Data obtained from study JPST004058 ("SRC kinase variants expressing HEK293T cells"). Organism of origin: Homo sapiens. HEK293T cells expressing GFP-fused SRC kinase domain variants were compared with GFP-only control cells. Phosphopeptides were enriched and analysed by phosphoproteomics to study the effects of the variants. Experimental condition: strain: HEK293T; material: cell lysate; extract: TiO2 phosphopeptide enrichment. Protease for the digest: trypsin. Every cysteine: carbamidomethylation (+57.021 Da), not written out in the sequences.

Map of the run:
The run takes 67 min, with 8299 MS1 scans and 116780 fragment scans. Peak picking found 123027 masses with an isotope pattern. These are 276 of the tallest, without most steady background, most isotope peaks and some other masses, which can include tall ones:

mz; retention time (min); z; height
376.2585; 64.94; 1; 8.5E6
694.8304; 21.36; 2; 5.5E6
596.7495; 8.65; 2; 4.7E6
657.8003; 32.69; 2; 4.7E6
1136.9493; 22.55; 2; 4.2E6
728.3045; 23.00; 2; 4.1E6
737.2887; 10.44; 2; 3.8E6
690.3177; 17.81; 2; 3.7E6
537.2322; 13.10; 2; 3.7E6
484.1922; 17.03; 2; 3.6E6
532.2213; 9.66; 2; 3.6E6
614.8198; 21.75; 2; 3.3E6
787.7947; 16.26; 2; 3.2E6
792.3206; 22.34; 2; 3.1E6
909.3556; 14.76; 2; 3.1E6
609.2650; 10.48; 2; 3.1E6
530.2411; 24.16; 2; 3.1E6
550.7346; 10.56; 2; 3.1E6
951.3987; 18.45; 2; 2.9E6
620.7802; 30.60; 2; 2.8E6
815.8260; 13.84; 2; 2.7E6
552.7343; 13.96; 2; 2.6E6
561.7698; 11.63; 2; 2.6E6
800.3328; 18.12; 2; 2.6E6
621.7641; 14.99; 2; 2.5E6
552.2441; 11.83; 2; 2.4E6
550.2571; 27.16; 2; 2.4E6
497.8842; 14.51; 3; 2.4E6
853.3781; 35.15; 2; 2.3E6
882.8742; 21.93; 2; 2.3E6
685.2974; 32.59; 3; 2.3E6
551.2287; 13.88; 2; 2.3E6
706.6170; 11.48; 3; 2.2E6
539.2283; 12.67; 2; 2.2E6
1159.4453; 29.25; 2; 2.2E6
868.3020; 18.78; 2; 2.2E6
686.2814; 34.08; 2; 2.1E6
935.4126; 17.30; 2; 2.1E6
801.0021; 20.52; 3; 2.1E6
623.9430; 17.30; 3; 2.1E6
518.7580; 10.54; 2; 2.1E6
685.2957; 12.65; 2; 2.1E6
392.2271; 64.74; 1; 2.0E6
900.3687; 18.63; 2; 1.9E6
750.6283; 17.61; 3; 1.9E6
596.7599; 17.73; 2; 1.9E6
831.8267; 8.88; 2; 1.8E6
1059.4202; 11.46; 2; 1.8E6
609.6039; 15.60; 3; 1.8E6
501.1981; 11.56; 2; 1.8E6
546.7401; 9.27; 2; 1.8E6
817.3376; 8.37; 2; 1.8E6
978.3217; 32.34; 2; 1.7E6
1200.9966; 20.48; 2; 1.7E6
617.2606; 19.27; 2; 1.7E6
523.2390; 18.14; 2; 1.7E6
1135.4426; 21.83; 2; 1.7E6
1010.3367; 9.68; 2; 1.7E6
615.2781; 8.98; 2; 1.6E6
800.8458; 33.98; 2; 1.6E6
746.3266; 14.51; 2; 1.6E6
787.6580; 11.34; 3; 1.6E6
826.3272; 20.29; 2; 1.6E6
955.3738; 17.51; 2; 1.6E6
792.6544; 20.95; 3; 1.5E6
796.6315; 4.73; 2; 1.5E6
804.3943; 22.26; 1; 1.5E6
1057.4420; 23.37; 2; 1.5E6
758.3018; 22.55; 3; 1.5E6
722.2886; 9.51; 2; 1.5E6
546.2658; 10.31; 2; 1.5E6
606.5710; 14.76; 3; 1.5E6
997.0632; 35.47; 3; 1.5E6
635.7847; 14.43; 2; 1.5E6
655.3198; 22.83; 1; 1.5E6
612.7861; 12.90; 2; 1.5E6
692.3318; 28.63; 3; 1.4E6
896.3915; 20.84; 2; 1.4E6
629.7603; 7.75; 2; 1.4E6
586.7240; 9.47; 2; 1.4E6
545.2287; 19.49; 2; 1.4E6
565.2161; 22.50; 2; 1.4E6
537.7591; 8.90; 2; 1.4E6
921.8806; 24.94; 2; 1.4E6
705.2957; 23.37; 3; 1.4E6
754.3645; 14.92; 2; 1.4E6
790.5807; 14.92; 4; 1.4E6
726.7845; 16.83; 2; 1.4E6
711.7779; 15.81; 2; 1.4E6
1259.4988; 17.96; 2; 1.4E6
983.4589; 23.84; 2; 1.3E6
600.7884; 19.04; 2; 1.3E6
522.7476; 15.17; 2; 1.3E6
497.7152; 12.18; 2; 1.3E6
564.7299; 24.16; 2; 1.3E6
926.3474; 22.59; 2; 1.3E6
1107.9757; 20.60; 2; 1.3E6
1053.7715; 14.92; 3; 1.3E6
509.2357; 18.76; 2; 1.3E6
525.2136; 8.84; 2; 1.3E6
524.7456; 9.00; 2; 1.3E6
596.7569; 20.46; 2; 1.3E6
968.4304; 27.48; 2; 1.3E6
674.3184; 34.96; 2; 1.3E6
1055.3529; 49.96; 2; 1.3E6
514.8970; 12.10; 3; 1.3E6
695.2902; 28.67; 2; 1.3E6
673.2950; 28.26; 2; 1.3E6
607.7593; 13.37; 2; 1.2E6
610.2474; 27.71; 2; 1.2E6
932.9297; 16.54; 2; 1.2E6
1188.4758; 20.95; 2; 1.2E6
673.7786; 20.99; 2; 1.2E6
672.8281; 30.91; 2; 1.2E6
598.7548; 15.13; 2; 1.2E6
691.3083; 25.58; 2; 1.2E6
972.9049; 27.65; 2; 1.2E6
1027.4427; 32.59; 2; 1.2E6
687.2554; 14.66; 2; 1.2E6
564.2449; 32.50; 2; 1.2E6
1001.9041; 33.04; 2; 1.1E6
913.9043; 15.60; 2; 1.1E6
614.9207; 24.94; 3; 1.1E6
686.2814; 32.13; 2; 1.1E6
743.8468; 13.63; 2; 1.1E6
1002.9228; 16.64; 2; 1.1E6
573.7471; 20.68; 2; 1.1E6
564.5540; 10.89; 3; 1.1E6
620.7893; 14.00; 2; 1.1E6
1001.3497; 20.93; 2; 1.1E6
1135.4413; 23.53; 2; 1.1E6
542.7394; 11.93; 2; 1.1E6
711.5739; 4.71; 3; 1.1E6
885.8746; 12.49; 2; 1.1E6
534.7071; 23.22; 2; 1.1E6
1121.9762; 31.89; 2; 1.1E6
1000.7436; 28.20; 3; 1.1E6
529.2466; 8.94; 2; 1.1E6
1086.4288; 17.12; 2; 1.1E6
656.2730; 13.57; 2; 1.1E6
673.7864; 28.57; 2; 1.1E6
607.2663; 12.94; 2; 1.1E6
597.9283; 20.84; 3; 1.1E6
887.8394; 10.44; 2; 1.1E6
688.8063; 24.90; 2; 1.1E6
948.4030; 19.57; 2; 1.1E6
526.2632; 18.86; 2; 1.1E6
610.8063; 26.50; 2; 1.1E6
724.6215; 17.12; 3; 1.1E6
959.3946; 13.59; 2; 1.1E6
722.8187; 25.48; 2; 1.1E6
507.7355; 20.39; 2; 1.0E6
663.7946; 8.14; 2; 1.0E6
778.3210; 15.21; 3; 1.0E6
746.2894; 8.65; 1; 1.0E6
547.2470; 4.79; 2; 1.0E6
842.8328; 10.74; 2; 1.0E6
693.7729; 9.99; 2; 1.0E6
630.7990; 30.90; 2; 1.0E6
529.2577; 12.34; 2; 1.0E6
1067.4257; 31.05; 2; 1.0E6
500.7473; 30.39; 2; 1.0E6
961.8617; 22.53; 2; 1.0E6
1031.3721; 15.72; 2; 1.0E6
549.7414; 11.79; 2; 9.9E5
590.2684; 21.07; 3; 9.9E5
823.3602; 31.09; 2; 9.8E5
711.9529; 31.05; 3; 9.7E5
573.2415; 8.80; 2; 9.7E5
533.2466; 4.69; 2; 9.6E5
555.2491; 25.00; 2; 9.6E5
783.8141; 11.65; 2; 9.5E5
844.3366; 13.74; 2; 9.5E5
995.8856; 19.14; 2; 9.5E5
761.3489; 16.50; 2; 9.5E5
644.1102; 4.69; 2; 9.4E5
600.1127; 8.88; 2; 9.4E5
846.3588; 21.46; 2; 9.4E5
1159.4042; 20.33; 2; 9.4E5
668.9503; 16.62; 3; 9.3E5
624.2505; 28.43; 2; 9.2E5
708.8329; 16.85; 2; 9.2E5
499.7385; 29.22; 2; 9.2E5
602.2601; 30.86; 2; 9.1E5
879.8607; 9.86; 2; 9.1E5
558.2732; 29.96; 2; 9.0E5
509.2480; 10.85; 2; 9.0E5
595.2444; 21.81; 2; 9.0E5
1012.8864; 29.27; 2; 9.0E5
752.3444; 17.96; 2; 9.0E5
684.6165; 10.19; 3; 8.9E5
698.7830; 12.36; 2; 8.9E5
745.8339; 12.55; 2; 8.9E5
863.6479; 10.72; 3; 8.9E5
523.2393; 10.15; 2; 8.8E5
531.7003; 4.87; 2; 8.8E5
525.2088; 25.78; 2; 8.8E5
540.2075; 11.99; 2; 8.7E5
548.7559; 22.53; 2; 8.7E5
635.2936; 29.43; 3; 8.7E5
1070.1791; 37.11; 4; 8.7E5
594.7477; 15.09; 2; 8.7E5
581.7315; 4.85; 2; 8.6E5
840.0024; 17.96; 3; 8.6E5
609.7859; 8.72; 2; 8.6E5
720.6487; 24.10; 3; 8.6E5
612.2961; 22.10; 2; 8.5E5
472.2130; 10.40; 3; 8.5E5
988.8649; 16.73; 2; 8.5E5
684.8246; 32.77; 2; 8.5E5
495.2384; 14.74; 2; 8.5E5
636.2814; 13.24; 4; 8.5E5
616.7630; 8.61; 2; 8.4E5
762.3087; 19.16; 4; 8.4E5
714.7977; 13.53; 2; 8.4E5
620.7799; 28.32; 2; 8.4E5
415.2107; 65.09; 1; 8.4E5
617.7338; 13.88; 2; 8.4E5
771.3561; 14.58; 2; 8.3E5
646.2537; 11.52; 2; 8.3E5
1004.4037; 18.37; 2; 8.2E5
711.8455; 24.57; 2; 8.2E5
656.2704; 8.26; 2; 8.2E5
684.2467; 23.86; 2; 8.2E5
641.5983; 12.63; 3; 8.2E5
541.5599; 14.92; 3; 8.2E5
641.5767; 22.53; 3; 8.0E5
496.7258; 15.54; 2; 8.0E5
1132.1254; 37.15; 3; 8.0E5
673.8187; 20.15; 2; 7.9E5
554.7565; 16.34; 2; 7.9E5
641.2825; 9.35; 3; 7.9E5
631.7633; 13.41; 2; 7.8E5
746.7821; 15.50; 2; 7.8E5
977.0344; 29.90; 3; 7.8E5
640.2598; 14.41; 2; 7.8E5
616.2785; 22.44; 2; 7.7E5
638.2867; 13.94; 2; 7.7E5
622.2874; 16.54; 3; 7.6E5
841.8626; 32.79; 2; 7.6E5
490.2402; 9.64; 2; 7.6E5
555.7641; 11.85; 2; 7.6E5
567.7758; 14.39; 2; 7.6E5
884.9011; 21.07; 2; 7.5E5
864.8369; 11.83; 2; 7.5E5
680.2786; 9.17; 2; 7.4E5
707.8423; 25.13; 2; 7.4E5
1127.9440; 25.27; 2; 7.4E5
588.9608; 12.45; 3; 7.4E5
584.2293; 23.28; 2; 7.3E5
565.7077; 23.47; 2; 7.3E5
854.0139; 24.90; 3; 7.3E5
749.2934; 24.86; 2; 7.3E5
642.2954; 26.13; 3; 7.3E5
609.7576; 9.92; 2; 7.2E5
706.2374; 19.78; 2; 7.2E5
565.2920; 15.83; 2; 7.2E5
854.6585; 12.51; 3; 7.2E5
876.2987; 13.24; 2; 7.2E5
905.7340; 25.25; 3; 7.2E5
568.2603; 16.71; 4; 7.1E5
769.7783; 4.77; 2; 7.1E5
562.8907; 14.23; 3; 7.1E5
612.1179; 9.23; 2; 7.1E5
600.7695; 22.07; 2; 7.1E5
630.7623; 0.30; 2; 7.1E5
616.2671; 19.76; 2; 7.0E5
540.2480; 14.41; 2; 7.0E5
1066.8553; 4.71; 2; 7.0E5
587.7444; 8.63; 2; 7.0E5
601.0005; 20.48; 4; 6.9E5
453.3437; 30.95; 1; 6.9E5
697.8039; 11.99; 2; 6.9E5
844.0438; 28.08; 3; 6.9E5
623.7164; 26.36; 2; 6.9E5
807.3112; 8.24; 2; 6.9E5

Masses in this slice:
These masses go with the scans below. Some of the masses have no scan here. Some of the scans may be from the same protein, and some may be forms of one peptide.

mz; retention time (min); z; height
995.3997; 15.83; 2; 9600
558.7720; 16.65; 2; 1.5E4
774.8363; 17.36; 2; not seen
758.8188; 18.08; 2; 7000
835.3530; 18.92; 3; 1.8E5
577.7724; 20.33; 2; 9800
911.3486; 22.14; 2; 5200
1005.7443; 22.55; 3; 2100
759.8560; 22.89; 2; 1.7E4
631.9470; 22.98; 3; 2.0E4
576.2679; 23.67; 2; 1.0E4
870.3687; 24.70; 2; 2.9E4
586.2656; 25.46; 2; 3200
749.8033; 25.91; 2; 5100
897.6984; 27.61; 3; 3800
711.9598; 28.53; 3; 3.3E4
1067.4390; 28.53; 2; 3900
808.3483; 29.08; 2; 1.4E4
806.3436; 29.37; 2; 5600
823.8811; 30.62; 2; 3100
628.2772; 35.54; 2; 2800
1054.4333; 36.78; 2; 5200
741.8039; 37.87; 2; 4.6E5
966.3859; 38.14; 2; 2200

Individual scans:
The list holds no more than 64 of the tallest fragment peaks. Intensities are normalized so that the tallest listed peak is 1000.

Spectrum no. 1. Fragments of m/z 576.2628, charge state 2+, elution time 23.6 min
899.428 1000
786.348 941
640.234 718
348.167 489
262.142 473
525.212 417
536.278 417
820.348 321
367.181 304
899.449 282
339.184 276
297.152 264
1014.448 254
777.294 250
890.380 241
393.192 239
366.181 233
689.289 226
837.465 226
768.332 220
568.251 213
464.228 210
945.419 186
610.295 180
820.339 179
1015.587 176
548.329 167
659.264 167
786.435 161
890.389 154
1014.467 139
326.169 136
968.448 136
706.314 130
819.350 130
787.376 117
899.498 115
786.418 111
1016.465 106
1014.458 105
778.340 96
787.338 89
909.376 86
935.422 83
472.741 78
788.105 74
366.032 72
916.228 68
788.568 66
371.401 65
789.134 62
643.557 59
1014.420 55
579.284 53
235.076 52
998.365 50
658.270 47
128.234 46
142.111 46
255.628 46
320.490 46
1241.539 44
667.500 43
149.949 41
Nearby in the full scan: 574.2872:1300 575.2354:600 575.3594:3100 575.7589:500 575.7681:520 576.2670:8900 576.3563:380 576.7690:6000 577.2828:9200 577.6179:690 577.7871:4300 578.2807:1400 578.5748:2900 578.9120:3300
Identified fragments: 262.142 [y2 +DK] | 689.289 [y5 +IY(+79.97)A] | 786.348 [y6 +P] | 899.428 [y7 +I] | 1014.458 [y8 +D] | 366.181 [b3 +HDI] | 819.350 [b6 +PIY(+79.97)] | 890.380 [b7 +A] | 768.332 [y6-H2O] | 348.167 [b3-H2O] | 525.212 [internal-PIY(+79.97)A]
Putative IDs:
  HDIPIY(+79.97)ADK (confidence 99%)
From: Inorganic pyrophosphatase (PPA1, Q15181)

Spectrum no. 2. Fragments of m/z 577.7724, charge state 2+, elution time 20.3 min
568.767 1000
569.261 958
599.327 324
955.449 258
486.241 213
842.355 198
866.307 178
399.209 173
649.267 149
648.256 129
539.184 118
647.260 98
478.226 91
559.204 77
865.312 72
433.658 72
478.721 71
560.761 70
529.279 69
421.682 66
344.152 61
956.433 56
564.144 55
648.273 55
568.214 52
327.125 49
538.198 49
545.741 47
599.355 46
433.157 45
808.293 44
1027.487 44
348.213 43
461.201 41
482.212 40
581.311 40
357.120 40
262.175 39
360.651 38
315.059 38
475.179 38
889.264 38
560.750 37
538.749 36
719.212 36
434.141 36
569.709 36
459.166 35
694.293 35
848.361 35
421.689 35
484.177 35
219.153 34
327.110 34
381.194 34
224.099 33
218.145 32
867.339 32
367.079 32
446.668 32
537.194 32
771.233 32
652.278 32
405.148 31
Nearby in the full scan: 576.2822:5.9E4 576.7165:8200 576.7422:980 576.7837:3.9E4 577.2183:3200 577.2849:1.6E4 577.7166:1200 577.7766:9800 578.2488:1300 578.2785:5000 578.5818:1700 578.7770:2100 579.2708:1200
Identified fragments: 399.209 [y3 +HSR] | 486.241 [y4 +S] | 599.327 [y5 +L] | 842.355 [y6 +Y(+79.97)] | 421.682 [y6++] | 955.449 [y7 +L] | 478.226 [y7++] | 581.311 [y5-H2O] | 539.184 [b4-NH3] | 652.278 [b5-NH3] | 568.767 [prec-H2O++] | 569.261 [prec-NH3++] | 357.120 [internal-LY(+79.97)]
Putative IDs:
  QALY(+79.97)LSHSR (confidence 99%)
From: Protein aurora borealis (BORA, Q6PGQ7)

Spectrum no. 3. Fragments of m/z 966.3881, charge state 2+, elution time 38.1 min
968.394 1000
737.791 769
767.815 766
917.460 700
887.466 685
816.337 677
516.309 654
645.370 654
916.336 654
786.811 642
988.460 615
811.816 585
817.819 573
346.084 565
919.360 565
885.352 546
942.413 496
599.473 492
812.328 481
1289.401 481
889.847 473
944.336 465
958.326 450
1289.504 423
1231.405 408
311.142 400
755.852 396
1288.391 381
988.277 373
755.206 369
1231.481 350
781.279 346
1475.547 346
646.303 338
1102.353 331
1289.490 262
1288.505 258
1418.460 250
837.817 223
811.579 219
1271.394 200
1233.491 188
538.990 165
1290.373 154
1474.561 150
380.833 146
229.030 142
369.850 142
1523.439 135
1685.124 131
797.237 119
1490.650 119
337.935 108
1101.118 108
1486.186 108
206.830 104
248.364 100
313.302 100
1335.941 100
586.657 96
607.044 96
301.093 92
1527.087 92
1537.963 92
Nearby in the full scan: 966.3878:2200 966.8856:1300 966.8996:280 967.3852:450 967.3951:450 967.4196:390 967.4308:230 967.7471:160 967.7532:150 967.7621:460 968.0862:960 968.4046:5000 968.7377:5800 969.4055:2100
Identified fragments: 516.309 [y4] | 988.460 [y8] | 1231.481 [y9 +Y(+79.97)] | 1288.505 [y10 +G] | 1474.561 [y12 +GE] | 737.791 [y12++] | 311.142 [b2 +YF] | 944.336 [b7] | 1288.391 [b9 +TY(+79.97)] | 916.336 [a7] | 1289.401 [b9 isotope]
Putative IDs:
  YFFGEGY(+79.97)TY(+79.97)GAQLQK (confidence 99%)
From: RNA demethylase ALKBH5 (ALKBH5, Q6P6C2)

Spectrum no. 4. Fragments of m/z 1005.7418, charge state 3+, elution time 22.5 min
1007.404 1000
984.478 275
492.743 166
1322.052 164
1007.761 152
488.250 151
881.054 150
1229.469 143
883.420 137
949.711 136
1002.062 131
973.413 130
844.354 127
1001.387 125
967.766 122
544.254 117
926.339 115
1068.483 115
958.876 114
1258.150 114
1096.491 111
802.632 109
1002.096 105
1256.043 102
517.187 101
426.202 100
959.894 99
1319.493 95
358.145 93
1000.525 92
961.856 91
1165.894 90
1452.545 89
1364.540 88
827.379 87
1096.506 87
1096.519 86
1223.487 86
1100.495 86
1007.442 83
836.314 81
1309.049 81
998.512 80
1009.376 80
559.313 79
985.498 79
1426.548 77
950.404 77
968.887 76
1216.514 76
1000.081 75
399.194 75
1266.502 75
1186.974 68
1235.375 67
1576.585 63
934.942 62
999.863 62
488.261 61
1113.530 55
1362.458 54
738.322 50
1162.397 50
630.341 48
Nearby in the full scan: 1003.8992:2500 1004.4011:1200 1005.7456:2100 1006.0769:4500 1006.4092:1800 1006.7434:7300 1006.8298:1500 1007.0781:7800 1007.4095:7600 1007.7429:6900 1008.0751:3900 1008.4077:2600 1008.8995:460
Identified fragments: 488.261 [y5] | 630.341 [y7 +AA] | 984.478 [y10 +PQE] | 492.743 [y10++] | 1113.530 [y11 +E] | 827.379 [y16++] | 934.942 [y18++ +SK] | 1100.495 [y21++ +DSE] | 1362.458 [b12] | 1096.506 [y11-NH3] | 1322.052 [y26-H3PO4++] | 358.145 [b3-H2O] | 1319.493 [b25-H2O++] | 1000.081 [prec-NH3+++]
Putative IDs:
  (+42.01)-MTTES(+79.97)GSDSESKPDQEAEPQEAAGAQGR (confidence 30%)
  (+42.01)-MTTESGS(+79.97)DSESKPDQEAEPQEAAGAQGR (confidence 20%)
  (+42.01)-MTT(+79.97)ESGSDSESKPDQEAEPQEAAGAQGR (confidence 20%)
  (+42.01)-MT(+79.97)TESGSDSESKPDQEAEPQEAAGAQGR (confidence 15%)
  none of these (confidence 15%)
Too few site-determining ions to place the modification firmly.
From: Band 4.1-like protein 3 (EPB41L3, Q9Y2J2)

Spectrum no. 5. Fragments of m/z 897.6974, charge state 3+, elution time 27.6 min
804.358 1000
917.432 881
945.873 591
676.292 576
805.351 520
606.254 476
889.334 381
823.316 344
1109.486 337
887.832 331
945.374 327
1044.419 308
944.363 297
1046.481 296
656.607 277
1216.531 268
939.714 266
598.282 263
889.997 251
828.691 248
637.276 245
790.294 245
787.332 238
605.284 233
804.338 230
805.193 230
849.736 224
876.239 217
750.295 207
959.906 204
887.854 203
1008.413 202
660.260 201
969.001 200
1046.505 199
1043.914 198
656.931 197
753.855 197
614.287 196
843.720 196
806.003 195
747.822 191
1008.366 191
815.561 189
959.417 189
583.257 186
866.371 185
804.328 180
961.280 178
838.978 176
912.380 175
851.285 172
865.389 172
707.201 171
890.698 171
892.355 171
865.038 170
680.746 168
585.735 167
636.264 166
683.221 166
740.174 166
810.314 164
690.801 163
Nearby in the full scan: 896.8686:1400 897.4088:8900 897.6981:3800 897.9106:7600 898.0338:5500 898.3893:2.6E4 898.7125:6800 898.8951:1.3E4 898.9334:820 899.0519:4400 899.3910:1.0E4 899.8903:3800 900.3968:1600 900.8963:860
Identified fragments: 676.292 [y6] | 804.358 [y7 +Q] | 917.432 [y8 +I] | 1046.481 [y9 +E] | 747.822 [y13++] | 823.316 [b16++] | 887.832 [b17++ +E] | 944.363 [b18++ +I] | 1008.413 [b19++ +Q] | 1043.914 [b20++ +A] | 787.332 [y7-NH3] | 636.264 [b14-H3PO4++] | 959.417 [b19-H3PO4++] | 865.038 [prec-H3PO4+++] | 1044.419 [b20++ isotope]
Putative IDs:
  GAAS(+79.97)QARGSDSEDGEFEIQAEDDAR (confidence 45%)
  GAASQARGS(+79.97)DSEDGEFEIQAEDDAR (confidence 25%)
  GAASQARGSDS(+79.97)EDGEFEIQAEDDAR (confidence 20%)
Too few site-determining ions to place the modification firmly.
From: ATP-dependent RNA helicase DDX54 (DDX54, Q8TDD1)

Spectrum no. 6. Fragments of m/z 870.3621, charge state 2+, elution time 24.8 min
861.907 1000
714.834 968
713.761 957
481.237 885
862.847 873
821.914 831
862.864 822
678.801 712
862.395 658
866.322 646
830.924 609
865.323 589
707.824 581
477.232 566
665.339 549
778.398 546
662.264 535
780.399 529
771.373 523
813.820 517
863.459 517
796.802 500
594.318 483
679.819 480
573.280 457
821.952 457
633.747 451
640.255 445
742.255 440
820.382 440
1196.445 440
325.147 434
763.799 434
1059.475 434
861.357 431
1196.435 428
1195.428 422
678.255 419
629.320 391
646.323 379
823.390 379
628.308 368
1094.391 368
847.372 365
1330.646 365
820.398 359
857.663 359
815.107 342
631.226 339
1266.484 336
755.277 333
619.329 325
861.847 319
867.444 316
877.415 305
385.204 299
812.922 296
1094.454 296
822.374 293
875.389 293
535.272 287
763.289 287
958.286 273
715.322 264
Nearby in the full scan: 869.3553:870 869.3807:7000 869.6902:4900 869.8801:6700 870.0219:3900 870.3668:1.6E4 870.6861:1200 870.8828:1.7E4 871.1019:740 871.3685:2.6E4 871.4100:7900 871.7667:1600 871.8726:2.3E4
Identified fragments: 535.272 [y4] | 865.323 [y6 +SY(+79.97)] | 1094.391 [y8 +ND] | 1195.428 [y9 +T] | 1266.484 [y10 +A] | 633.747 [y10++] | 713.761 [y11++ +C] | 763.289 [y12++ +V] | 813.820 [y13++ +T] | 646.323 [b6] | 875.389 [b8 +ND] | 628.308 [b6-H2O] | 861.357 [prec-H2O++] | 861.847 [prec-NH3++] | 866.322 [y6 isotope] | 1196.435 [y9 isotope]
Putative IDs:
  ITVCATNDSY(+79.97)QMTR (confidence 98%)
From: RNA polymerase II elongation factor ELL2 (ELL2, O00472)

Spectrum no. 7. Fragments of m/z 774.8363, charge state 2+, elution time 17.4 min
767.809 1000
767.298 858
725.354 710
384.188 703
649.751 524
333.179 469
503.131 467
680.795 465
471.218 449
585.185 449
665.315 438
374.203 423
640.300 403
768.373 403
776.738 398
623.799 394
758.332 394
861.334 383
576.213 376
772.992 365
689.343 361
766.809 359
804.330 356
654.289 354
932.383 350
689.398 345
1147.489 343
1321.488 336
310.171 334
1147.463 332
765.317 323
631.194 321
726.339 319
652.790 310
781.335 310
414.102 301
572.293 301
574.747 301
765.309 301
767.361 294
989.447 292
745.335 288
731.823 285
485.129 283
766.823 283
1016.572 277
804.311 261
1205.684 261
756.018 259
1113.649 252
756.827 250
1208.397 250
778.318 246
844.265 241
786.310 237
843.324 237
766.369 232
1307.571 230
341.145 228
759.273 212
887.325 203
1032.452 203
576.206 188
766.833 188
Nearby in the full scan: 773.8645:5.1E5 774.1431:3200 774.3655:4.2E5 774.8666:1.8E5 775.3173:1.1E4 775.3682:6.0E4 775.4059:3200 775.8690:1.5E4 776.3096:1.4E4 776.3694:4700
Identified fragments: 333.179 [y3 +GEK] | 576.206 [y4 +Y(+79.97)] | 804.311 [y6 +DI] | 932.383 [y7 +Q] | 1147.463 [y9 +SQ] | 745.335 [b8] | 786.310 [y6-H2O] | 384.188 [b5-H2O] | 471.218 [b6-H2O]
Putative IDs:
  ASGSVSQQDIY(+79.97)GEK (confidence 90%)
From: Zinc finger protein 555 (ZNF555, Q8NEP9)

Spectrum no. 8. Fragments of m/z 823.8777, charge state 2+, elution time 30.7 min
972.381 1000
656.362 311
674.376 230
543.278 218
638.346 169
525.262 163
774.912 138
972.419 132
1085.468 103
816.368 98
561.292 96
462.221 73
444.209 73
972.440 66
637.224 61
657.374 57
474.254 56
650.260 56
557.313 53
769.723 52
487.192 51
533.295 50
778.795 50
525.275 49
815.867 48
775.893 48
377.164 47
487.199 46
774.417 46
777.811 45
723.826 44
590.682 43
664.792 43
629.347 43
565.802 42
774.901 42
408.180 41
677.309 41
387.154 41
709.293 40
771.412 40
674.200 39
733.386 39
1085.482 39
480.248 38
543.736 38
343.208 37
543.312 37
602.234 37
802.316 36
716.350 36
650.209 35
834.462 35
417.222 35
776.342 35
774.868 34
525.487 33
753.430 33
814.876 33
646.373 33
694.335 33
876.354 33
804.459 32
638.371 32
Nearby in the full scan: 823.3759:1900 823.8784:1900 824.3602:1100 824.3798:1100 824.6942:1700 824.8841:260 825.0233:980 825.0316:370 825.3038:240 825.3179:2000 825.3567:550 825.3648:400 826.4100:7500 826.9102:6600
Identified fragments: 972.381 [y8] | 1085.468 [y9 +L] | 462.221 [b5] | 561.292 [b6 +V] | 674.376 [b7 +L] | 771.412 [b8 +P] | 444.209 [b5-H2O] | 543.278 [b6-H2O] | 656.362 [b7-H2O] | 533.295 [a6] | 814.876 [prec-NH3++]
Putative IDs:
  SLSSSVLPPSY(+79.97)ASDR as its M+1 isotope (confidence 45%)
  SLSSSVLPPSYAS(+79.97)DR as its M+1 isotope (confidence 10%)
  none of these (confidence 45%)
Too few site-determining ions to place the modification firmly.
From: RNA demethylase ALKBH5 (ALKBH5, Q6P6C2), if the peptide is right

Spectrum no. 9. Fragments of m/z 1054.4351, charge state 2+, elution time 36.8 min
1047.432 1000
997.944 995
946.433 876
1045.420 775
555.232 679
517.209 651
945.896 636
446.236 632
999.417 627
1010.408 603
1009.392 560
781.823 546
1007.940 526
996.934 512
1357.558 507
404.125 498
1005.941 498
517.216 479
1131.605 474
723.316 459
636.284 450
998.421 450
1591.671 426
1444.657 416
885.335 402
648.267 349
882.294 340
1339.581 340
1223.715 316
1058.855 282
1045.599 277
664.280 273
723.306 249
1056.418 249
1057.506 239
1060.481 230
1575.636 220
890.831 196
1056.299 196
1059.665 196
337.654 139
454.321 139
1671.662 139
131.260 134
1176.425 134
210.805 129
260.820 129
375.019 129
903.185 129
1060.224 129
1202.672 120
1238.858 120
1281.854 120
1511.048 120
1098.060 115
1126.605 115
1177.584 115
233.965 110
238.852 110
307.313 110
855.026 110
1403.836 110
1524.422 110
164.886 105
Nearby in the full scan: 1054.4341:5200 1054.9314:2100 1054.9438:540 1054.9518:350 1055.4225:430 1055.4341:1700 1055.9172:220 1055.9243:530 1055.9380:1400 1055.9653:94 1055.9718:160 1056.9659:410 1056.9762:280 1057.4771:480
Identified fragments: 885.335 [y8] | 998.421 [y9 +L] | 1357.558 [y12 +EET] | 1591.671 [y14 +FS] | 945.896 [y17++ +EGL] | 404.125 [b4] | 517.209 [b5 +L] | 664.280 [b6 +F] | 1009.392 [b9 +SEE] | 636.284 [a6] | 1045.420 [prec-H2O++]
Putative IDs:
  CGEGLFSEETLNDTSGS(+79.97)PK (confidence 65%)
  CGEGLFSEETLNDTS(+79.97)GSPK (confidence 15%)
  CGEGLFSEETLNDT(+79.97)SGSPK (confidence 5%)
Too few site-determining ions to place the modification firmly.
From: Methylcytosine dioxygenase TET1 (TET1, Q8NFU7)

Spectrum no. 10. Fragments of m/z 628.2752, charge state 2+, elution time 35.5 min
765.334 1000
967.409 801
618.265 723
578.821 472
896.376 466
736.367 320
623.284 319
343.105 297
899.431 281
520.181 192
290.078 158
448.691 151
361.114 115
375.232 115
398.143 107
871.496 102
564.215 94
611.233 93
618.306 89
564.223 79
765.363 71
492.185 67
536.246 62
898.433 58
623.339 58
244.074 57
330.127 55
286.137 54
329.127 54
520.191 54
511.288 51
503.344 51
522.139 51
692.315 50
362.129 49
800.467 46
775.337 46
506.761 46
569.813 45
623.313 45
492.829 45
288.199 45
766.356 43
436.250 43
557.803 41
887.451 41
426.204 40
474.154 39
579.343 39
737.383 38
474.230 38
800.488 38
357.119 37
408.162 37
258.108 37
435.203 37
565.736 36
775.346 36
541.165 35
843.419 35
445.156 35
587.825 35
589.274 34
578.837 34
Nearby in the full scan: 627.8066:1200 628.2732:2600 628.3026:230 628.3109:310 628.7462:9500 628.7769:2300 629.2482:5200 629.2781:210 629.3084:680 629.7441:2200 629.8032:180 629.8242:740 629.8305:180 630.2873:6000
Identified fragments: 435.203 [y3 +MER] | 536.246 [y4 +T] | 623.284 [y5 +S] | 736.367 [y6 +L] | 899.431 [y7 +Y] | 506.761 [y8++ +L] | 357.119 [b2 +Y(+79.97)L] | 520.181 [b3 +Y] | 329.127 [a2] | 492.185 [a3]
Putative IDs:
  Y(+79.97)LYLSTMER (confidence 90%)
  YLY(+79.97)LSTMER (confidence 10%)
Too few site-determining ions to place the modification firmly.
From: Cleavage and polyadenylation specificity factor subunit 1 (CPSF1, Q10570)

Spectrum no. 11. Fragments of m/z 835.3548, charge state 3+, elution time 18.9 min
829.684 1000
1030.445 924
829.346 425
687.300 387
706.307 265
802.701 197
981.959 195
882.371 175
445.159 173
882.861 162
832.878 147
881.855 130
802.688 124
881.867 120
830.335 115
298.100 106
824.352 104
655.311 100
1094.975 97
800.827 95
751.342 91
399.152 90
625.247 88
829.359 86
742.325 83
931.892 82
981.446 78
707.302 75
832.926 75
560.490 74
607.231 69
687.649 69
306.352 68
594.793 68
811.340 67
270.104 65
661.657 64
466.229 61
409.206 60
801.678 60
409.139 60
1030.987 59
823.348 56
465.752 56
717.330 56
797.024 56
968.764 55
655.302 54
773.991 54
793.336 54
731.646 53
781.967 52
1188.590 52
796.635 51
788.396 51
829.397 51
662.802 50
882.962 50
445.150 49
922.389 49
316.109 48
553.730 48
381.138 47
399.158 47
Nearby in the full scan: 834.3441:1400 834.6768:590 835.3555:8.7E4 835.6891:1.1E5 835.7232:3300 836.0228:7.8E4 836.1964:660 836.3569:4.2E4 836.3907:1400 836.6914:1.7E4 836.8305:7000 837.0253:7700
Identified fragments: 465.752 [y8++] | 1188.590 [y10 +EE] | 594.793 [y10++] | 881.867 [y14++] | 1030.445 [y17++ +PTV] | 1094.975 [y18++ +E] | 316.109 [b3 +EGE] | 445.159 [b4 +E] | 742.325 [b7 +PTV] | 751.342 [y13-H3PO4++] | 832.878 [y14-H3PO4++] | 922.389 [y15-H2O++] | 981.446 [y17-H3PO4++] | 298.100 [b3-H2O] | 625.247 [b6-H2O] | 802.688 [prec-H3PO4+++] | 829.346 [prec-H2O+++] | 829.684 [prec-NH3+++] | 882.371 [y14++ isotope]
Putative IDs:
  EGEEPTVYS(+79.97)DEEEPKDESARK (confidence 80%)
  EGEEPTVY(+79.97)SDEEEPKDESARK (confidence 5%)
Too few site-determining ions to place the modification firmly.
From: Membrane-associated progesterone receptor component 1 (PGRMC1, O00264)

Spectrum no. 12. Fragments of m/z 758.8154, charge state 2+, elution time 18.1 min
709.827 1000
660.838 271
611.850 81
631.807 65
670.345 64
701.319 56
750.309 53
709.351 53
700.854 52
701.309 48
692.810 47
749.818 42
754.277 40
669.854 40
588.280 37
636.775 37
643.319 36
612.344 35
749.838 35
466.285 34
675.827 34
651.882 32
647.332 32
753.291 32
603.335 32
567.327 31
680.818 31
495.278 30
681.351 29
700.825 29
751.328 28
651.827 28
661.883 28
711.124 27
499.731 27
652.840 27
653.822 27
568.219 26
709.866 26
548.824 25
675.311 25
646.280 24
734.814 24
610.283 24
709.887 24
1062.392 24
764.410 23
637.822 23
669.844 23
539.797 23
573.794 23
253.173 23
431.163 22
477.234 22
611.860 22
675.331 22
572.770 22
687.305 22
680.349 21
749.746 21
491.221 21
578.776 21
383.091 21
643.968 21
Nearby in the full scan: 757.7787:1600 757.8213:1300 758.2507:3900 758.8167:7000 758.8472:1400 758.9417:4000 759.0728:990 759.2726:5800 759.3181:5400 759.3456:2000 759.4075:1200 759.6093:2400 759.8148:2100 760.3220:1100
Identified fragments: 680.349 [y5] | 588.280 [y9++] | 631.807 [y10++ +S] | 675.311 [y11++ +S] | 1062.392 [b9-H3PO4] | 636.775 [b11-H3PO4++] | 709.827 [prec-H3PO4++] | 749.818 [prec-H2O++] | 750.309 [prec-NH3++]
Putative IDs:
  S(+79.97)SSS(+79.97)KLSRS(+79.97)PLK (confidence 40%)
  S(+79.97)SSSKLS(+79.97)RS(+79.97)PLK (confidence 25%)
  S(+79.97)SS(+79.97)SKLSRS(+79.97)PLK (confidence 5%)
  none of these (confidence 30%)
Too few site-determining ions to place the modification firmly.
From: Band 4.1-like protein 3 (EPB41L3, Q9Y2J2), if the peptide is right

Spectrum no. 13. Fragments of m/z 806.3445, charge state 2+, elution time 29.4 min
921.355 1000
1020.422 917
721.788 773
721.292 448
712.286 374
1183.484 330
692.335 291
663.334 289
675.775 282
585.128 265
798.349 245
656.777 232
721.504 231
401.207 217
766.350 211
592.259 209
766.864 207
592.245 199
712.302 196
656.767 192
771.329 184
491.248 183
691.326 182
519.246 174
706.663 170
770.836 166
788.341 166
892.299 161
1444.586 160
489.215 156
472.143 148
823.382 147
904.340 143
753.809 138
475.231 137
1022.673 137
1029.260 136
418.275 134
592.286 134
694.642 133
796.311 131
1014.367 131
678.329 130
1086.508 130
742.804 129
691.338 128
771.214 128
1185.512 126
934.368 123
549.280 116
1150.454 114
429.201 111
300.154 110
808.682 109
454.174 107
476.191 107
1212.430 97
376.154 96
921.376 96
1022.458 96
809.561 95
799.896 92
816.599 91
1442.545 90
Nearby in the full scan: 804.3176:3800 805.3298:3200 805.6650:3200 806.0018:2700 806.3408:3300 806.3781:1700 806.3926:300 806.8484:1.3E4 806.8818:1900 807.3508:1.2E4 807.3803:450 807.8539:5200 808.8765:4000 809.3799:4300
Identified fragments: 549.280 [y4] | 678.329 [y5 +E] | 921.355 [y6 +Y(+79.97)] | 1020.422 [y7 +V] | 1183.484 [y8 +Y] | 592.245 [y8++] | 656.767 [y9++ +E] | 721.292 [y10++ +E] | 770.836 [y11++ +V] | 300.154 [b3 +AVE] | 429.201 [b4 +E] | 592.259 [b5 +Y] | 691.326 [b6 +V] | 934.368 [b7 +Y(+79.97)] | 675.775 [b10++ +EMR] | 401.207 [y3-NH3] | 904.340 [y6-NH3] | 712.286 [y10-H2O++] | 663.334 [a6] | 721.788 [y10++ isotope]
Putative IDs:
  AVEEYVY(+79.97)EMRDK (confidence 99%)
From: Heat shock 70 kDa protein 4 (HSPA4, P34932)

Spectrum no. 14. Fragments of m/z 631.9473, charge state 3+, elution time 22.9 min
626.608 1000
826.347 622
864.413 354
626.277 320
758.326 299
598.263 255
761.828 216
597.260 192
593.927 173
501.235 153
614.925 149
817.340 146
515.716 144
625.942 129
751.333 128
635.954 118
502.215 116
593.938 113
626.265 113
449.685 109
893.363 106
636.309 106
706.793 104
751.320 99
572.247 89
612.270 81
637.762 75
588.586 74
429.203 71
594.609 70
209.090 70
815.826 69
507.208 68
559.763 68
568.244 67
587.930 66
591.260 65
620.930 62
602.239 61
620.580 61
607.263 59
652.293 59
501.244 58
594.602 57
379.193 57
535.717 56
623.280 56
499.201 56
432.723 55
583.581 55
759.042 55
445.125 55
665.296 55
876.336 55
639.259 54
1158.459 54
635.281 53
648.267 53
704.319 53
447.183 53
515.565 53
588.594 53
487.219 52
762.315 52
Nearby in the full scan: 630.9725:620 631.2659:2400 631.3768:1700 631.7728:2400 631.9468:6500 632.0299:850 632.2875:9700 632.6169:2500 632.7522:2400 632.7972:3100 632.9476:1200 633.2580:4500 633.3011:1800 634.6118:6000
Identified fragments: 379.193 [y3 +MTK] | 636.309 [y6 +AAD] | 751.333 [y7 +D] | 864.413 [y8 +L] | 501.235 [y9++ +H] | 704.319 [y12++ +QYD] | 761.828 [y13++ +D] | 826.347 [y14++ +E] | 593.938 [y15+++ +K] | 487.219 [b4] | 893.363 [b7 +QYD] | 447.183 [b7++] | 515.716 [b8++ +H] | 572.247 [b9++ +L] | 665.296 [b11++ +DA] | 758.326 [b13++ +AD] | 817.340 [y14-H2O++] | 597.260 [b5-H2O] | 876.336 [b7-NH3] | 507.208 [b8-NH3++] | 625.942 [prec-H2O+++] | 626.277 [prec-NH3+++]
Putative IDs:
  NKEDQYDHLDAADMTK (confidence 99%)
From: Heat shock 70 kDa protein 4 (HSPA4, P34932)

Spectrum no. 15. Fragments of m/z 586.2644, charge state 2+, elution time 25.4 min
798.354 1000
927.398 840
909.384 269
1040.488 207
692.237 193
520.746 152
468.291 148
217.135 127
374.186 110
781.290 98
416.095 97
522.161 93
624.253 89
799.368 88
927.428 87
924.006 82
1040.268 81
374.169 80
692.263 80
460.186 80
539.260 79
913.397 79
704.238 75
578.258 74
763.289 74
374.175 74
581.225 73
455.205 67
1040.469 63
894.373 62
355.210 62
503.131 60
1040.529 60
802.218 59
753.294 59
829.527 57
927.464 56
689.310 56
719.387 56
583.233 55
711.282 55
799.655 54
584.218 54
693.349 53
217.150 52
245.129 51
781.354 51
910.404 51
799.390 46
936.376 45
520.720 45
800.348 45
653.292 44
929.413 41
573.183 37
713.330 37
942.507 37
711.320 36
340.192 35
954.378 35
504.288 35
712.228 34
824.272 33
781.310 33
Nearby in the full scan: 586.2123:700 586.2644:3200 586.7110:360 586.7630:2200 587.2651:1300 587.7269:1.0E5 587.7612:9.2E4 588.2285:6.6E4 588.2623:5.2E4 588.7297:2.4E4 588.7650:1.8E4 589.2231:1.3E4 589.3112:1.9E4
Identified fragments: 355.210 [y3 +HAK] | 468.291 [y4 +L] | 711.320 [y5 +Y(+79.97)] | 798.354 [y6 +S] | 927.398 [y7 +E] | 1040.488 [y8 +L] | 520.746 [y8++] | 245.129 [b2 +ML] | 374.175 [b3 +E] | 704.238 [b5 +SY(+79.97)] | 954.378 [b7 +LH] | 909.384 [y7-H2O] | 455.205 [y7-H2O++] | 936.376 [b7-H2O] | 217.135 [a2]
Putative IDs:
  MLESY(+79.97)LHAK (confidence 99%)
From: Histone-arginine methyltransferase CARM1 (CARM1, Q86X55)

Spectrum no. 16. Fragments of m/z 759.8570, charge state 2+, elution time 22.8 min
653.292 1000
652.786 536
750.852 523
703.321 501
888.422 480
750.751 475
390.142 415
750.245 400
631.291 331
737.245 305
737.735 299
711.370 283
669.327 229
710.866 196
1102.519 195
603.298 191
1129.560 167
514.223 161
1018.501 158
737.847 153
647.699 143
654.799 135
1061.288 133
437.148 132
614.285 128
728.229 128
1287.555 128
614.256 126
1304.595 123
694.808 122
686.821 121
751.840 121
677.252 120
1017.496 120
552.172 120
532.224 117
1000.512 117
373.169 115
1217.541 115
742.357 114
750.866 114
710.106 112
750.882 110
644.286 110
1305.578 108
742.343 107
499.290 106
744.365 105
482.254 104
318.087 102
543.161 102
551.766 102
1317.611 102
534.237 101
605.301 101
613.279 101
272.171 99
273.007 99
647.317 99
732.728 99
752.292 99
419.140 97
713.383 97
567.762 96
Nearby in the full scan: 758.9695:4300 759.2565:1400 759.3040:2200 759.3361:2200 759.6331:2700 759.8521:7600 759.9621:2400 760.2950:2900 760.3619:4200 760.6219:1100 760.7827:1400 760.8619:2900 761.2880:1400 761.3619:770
Identified fragments: 390.142 [y2 +Y(+79.97)K] | 1102.519 [y8] | 551.766 [y8++] | 1217.541 [y9 +D] | 1304.595 [y10 +S] | 652.786 [y10++] | 703.321 [y11++ +T] | 532.224 [b5] | 631.291 [b6 +V] | 888.422 [b8 +KE] | 1129.560 [b10 +QI] | 614.256 [y4-NH3] | 1287.555 [y10-NH3] | 644.286 [y10-NH3++] | 694.808 [y11-NH3++] | 514.223 [b5-H2O] | 613.279 [b6-H2O] | 742.357 [b7-NH3] | 603.298 [a6] | 710.866 [prec-H3PO4++] | 750.852 [prec-H2O++] | 419.140 [internal-TSDD] | 499.290 [internal-KEQI] | 711.370 [prec-H3PO4++ isotope]
Putative IDs:
  LTSDDVKEQIY(+79.97)K (confidence 99%)
From: Small ribosomal subunit protein uS15 (RPS13, P62277)

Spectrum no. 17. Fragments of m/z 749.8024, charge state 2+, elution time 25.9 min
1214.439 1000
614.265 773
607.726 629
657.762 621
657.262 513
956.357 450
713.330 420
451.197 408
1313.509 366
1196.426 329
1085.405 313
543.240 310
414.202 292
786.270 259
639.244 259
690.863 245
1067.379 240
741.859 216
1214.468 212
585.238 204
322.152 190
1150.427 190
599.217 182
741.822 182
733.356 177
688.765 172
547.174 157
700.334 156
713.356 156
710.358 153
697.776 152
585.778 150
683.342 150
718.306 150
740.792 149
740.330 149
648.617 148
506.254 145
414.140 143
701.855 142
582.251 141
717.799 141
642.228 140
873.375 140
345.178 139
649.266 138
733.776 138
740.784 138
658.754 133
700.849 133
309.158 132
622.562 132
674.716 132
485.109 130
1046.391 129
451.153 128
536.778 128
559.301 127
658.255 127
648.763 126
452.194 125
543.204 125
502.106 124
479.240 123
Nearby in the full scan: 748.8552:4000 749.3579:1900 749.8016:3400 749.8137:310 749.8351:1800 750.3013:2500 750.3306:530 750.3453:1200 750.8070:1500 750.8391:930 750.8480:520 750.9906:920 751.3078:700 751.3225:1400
Identified fragments: 322.152 [y2 +M(+15.99)R] | 451.197 [y3 +E] | 614.265 [y4 +Y] | 713.330 [y5 +V] | 956.357 [y6 +Y(+79.97)] | 1085.405 [y7 +E] | 543.204 [y7++] | 1214.439 [y8 +E] | 607.726 [y8++] | 1313.509 [y9 +V] | 657.262 [y9++] | 414.202 [b4] | 543.240 [b5 +E] | 786.270 [b6 +Y(+79.97)] | 1067.379 [y7-H2O] | 1196.426 [y8-H2O] | 599.217 [y8-NH3++] | 717.799 [prec-CH4SO++] | 740.792 [prec-H2O++] | 657.762 [y9++ isotope] | 718.306 [prec-CH4SO++ isotope]
Putative IDs:
  NAVEEY(+79.97)VYEM(+15.99)R (confidence 99%)
From: Heat shock 70 kDa protein 4 (HSPA4, P34932)

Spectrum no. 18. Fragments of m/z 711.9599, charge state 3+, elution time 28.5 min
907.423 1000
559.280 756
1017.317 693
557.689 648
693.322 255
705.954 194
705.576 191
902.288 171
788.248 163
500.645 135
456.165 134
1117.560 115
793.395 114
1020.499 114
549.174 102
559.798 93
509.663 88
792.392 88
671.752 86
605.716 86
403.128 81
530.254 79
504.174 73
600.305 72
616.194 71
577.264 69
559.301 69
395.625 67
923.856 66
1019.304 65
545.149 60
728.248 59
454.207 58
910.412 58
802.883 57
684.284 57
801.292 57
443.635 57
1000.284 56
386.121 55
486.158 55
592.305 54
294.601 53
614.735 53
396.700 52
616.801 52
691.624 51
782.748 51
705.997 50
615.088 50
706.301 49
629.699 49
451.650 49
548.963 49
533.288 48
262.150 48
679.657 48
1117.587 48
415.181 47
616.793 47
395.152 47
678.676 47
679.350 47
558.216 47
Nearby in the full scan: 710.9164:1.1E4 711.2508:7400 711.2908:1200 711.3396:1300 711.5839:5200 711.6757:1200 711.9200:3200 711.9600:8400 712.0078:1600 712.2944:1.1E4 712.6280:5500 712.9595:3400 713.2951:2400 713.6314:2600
Identified fragments: 533.288 [y5] | 693.322 [y6 +C] | 792.392 [y7 +V] | 396.700 [y7++] | 907.423 [y8 +D] | 454.207 [y8++] | 1020.499 [y9 +I] | 1117.560 [y10 +P] | 559.280 [y10++] | 616.793 [y11++ +D] | 456.165 [b4] | 616.194 [b5 +C] | 788.248 [b7 +GD] | 902.288 [b8 +N] | 451.650 [b8++] | 1017.317 [b9 +D] | 557.689 [b10++ +P] | 671.752 [b12++ +ID] | 801.292 [b14++ +VC] | 1000.284 [b9-NH3] | 500.645 [b9-NH3++] | 549.174 [b10-NH3++] | 605.716 [b11-NH3++] | 705.954 [prec-H2O+++] | 504.174 [internal-DVCE]
Putative IDs:
  HTGCCGDNDPIDVCEIGSK (confidence 99%)
From: Inorganic pyrophosphatase (PPA1, Q15181)

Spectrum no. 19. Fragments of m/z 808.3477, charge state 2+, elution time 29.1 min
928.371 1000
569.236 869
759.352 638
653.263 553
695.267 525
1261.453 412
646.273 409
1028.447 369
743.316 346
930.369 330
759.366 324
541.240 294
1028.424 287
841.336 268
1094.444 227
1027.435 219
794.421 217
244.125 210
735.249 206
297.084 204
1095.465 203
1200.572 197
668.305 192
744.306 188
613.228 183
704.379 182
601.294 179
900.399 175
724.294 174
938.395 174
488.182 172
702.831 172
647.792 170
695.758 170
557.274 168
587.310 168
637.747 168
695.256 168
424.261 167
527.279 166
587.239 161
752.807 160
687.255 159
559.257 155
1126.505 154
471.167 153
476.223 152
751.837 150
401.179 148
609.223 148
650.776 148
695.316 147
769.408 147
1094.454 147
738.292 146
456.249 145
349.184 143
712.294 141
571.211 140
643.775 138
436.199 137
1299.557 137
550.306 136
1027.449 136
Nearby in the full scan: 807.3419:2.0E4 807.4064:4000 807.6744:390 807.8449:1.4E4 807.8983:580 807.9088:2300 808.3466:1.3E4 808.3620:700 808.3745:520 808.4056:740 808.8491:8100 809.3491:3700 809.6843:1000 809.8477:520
Identified fragments: 436.199 [y4] | 653.263 [y6 +GC] | 724.294 [y7 +A] | 1094.454 [y10 +PLC] | 1261.453 [y11 +S(+79.97)] | 695.267 [y12++ +Q] | 244.125 [y2-H2O] | 646.273 [y12-H3PO4++] | 424.261 [b4-H3PO4] | 794.421 [b7-H3PO4] | 759.352 [prec-H3PO4++]
Putative IDs:
  LLQS(+79.97)PLCAGCSSDK (confidence 90%)
From: Anaphase-promoting complex subunit 2 (ANAPC2, Q9UJX6)

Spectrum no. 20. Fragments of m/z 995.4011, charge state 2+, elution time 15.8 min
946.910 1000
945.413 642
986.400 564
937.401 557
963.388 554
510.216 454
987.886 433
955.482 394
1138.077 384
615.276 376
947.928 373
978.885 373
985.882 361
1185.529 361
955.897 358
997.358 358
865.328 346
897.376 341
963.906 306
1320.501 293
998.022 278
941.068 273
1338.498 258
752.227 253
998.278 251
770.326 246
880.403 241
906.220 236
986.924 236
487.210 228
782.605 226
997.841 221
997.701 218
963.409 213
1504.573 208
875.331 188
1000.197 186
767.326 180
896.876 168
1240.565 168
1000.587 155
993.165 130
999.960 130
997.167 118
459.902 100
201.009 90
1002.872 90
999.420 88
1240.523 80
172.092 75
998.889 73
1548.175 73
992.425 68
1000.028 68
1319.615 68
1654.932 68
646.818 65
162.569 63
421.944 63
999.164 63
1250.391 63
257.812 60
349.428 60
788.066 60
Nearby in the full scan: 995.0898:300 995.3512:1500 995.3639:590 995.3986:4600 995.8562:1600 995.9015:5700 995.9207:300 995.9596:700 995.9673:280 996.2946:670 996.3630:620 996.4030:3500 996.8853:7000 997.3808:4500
Identified fragments: 510.216 [y4] | 767.326 [y7 +DAA] | 880.403 [y8 +L] | 487.210 [b4] | 615.276 [b5 +Q] | 1338.498 [b10] | 865.328 [y14-H2O++] | 1320.501 [b10-H2O] | 986.400 [prec-H2O++]
Putative IDs:
  NKEDQY(+79.97)DHLDAADM(+15.99)TK (confidence 90%)
From: Heat shock 70 kDa protein 4 (HSPA4, P34932)

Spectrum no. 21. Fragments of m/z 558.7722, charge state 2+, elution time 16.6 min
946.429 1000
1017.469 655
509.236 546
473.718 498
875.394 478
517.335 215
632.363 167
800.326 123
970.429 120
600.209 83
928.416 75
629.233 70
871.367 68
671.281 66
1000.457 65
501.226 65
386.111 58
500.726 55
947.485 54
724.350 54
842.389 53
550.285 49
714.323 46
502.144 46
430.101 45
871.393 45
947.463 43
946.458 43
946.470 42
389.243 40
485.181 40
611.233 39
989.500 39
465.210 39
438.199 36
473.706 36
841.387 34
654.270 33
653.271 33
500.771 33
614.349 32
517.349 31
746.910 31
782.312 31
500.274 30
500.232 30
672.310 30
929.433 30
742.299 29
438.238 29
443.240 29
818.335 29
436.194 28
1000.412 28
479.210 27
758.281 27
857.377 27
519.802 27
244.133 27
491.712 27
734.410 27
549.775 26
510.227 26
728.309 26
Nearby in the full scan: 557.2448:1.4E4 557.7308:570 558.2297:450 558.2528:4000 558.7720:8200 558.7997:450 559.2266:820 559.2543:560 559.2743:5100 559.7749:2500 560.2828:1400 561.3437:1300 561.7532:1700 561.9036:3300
Identified fragments: 389.243 [y3 +LEK] | 517.335 [y4 +K] | 632.363 [y5 +D] | 875.394 [y6 +Y(+79.97)] | 438.199 [y6++] | 946.429 [y7 +A] | 473.718 [y7++] | 1017.469 [y8 +A] | 509.236 [y8++] | 485.181 [b4] | 600.209 [b5 +D] | 728.309 [b6 +K] | 841.387 [b7 +L] | 970.429 [b8 +E] | 614.349 [y5-H2O] | 857.377 [y6-H2O] | 928.416 [y7-H2O] | 465.210 [y7-NH3++] | 500.232 [y8-H2O++] | 500.726 [y8-NH3++] | 386.111 [internal-AAY(+79.97)] | 430.101 [internal-AY(+79.97)D] | 501.226 [y8-NH3++ isotope]
Putative IDs:
  VAAY(+79.97)DKLEK (confidence 99%)
From: Myosin-9 (MYH9, P35579)

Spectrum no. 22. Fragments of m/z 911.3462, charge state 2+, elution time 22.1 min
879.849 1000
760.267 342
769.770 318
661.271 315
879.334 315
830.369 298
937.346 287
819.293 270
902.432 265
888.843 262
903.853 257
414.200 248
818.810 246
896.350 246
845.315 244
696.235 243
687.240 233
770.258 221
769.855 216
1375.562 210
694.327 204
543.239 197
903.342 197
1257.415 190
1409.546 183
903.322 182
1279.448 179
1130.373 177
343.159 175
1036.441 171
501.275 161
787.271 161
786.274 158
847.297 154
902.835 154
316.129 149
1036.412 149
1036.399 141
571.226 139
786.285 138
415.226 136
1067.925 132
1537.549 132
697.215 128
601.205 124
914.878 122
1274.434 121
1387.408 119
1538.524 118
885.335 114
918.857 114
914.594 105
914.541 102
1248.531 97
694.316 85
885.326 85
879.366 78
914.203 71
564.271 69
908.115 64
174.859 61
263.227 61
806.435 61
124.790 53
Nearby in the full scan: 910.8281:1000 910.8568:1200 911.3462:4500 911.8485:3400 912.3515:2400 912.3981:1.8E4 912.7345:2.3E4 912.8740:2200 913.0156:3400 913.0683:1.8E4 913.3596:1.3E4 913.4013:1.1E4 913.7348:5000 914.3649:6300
Compared with scan 17, the neutral mass is about 323.09 Da heavier. Shared peaks include scan 17's b4, b5 and b6. Shifted by that mass, divided by the ion's charge: that scan's y4 to 937.346 (y6 here), y5 to 1036.412 (y7 here), y6 to 1279.448 (y8 here), y8 to 1537.549 (y10 here), y9++ to 818.810 (y11++ here).
Identified fragments: 694.316 [y5] | 937.346 [y6 +Y(+79.97)] | 1036.412 [y7 +V] | 1279.448 [y8 +Y(+79.97)] | 1537.549 [y10 +EE] | 818.810 [y11++ +V] | 414.200 [b4] | 543.239 [b5 +E] | 786.274 [b6 +Y(+79.97)] | 885.335 [b7 +V] | 1257.415 [b9 +Y(+79.97)E] | 501.275 [y4-CH4SO] | 696.235 [y9-NH3++] | 760.267 [y10-H2O++] | 845.315 [y12-H2O++] | 1387.408 [b10-NH3] | 902.835 [prec-NH3++] | 787.271 [b6 isotope] | 903.342 [prec-NH3++ isotope]
Putative IDs:
  NAVEEY(+79.97)VY(+79.97)EM(+15.99)RDK (confidence 99%)
From: Heat shock 70 kDa protein 4 (HSPA4, P34932)

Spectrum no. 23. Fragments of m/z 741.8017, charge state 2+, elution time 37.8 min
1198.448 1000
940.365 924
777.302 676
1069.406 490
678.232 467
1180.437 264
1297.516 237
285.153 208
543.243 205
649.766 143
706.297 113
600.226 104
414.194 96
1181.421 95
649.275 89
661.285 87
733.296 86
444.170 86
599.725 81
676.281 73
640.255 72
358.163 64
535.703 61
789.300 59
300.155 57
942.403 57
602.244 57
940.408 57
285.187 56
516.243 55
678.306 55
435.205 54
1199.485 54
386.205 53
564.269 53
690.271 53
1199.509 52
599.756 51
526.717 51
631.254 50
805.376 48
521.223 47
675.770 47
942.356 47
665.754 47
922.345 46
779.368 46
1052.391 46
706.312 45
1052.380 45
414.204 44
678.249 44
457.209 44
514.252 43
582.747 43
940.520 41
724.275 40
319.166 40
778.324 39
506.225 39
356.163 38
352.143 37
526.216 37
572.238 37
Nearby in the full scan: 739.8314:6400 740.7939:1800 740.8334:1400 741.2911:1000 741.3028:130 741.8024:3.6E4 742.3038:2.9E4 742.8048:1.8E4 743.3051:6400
Relative to scan 17, this peptide measures about 16.00 Da lighter. Recurring here: that scan's b4 and b5. Shifted by that mass, divided by the ion's charge: scan 17's y3 to 435.205, y6 to 940.365, y7 to 1069.406, y8 to 1198.448, y8++ to 599.725.
Identified fragments: 435.205 [y3 +EMR] | 678.232 [y4 +Y(+79.97)] | 777.302 [y5 +V] | 940.365 [y6 +Y] | 1069.406 [y7 +E] | 1198.448 [y8 +E] | 599.725 [y8++] | 1297.516 [y9 +V] | 649.275 [y9++] | 285.153 [b3 +NAV] | 414.194 [b4 +E] | 543.243 [b5 +E] | 706.297 [b6 +Y] | 805.376 [b7 +V] | 922.345 [y6-H2O] | 1052.380 [y7-NH3] | 1180.437 [y8-H2O] | 1181.421 [y8-NH3] | 640.255 [y9-H2O++] | 675.770 [y10-H2O++] | 526.216 [b5-NH3] | 386.205 [a4] | 678.306 [a6] | 733.296 [prec-NH3++] | 300.155 [internal-AVE] | 358.163 [internal-VEE] | 521.223 [internal-VEEY] | 600.226 [y8++ isotope]
Putative IDs:
  NAVEEYVY(+79.97)EMR (confidence 99%)
From: Heat shock 70 kDa protein 4 (HSPA4, P34932)

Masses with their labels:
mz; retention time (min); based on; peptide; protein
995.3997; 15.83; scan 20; NKEDQY(+79.97)DHLDAADM(+15.99)TK; HSPA4
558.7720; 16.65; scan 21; VAAY(+79.97)DKLEK; MYH9
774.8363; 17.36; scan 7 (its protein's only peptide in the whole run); ASGSVSQQDIY(+79.97)GEK; ZNF555 (rests on one peptide)
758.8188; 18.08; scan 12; S(+79.97)SSS(+79.97)KLSRS(+79.97)PLK (only a guess); EPB41L3, if the peptide is right
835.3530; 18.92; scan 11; EGEEPTVYS(+79.97)DEEEPKDESARK (site uncertain); PGRMC1
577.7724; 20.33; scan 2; QALY(+79.97)LSHSR; BORA
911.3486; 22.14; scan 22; NAVEEY(+79.97)VY(+79.97)EM(+15.99)RDK; HSPA4
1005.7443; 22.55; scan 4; (+42.01)-MTTES(+79.97)GSDSESKPDQEAEPQEAAGAQGR (site uncertain); EPB41L3
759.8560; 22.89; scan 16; LTSDDVKEQIY(+79.97)K; RPS13
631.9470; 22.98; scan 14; NKEDQYDHLDAADMTK; HSPA4
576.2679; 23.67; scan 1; HDIPIY(+79.97)ADK; PPA1
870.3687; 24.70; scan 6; ITVCATNDSY(+79.97)QMTR; ELL2
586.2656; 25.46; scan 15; MLESY(+79.97)LHAK; CARM1
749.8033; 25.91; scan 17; NAVEEY(+79.97)VYEM(+15.99)R; HSPA4
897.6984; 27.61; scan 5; GAAS(+79.97)QARGSDSEDGEFEIQAEDDAR (site uncertain); DDX54
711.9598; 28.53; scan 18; HTGCCGDNDPIDVCEIGSK; PPA1
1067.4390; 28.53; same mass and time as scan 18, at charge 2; HTGCCGDNDPIDVCEIGSK; PPA1
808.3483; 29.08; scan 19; LLQS(+79.97)PLCAGCSSDK; ANAPC2
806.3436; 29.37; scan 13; AVEEYVY(+79.97)EMRDK; HSPA4
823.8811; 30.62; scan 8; SLSSSVLPPSY(+79.97)ASDR as its M+1 isotope (only a guess); ALKBH5, if the peptide is right
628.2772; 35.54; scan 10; Y(+79.97)LYLSTMER (site uncertain); CPSF1
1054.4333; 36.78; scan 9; CGEGLFSEETLNDTSGS(+79.97)PK (site uncertain); TET1
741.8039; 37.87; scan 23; NAVEEYVY(+79.97)EMR; HSPA4
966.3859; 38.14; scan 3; YFFGEGY(+79.97)TY(+79.97)GAQLQK; ALKBH5

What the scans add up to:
- Scans 1 and 18: 2 peptides of Inorganic pyrophosphatase (PPA1, Q15181). These scans cover residues 33-41 and 110-128 of its 289 residues.
- Scans 13, 14, 17, 20, 22 and 23: 4 peptides of Heat shock 70 kDa protein 4 (HSPA4, P34932). These scans cover residues 619-631 and 718-733 of its 840 residues.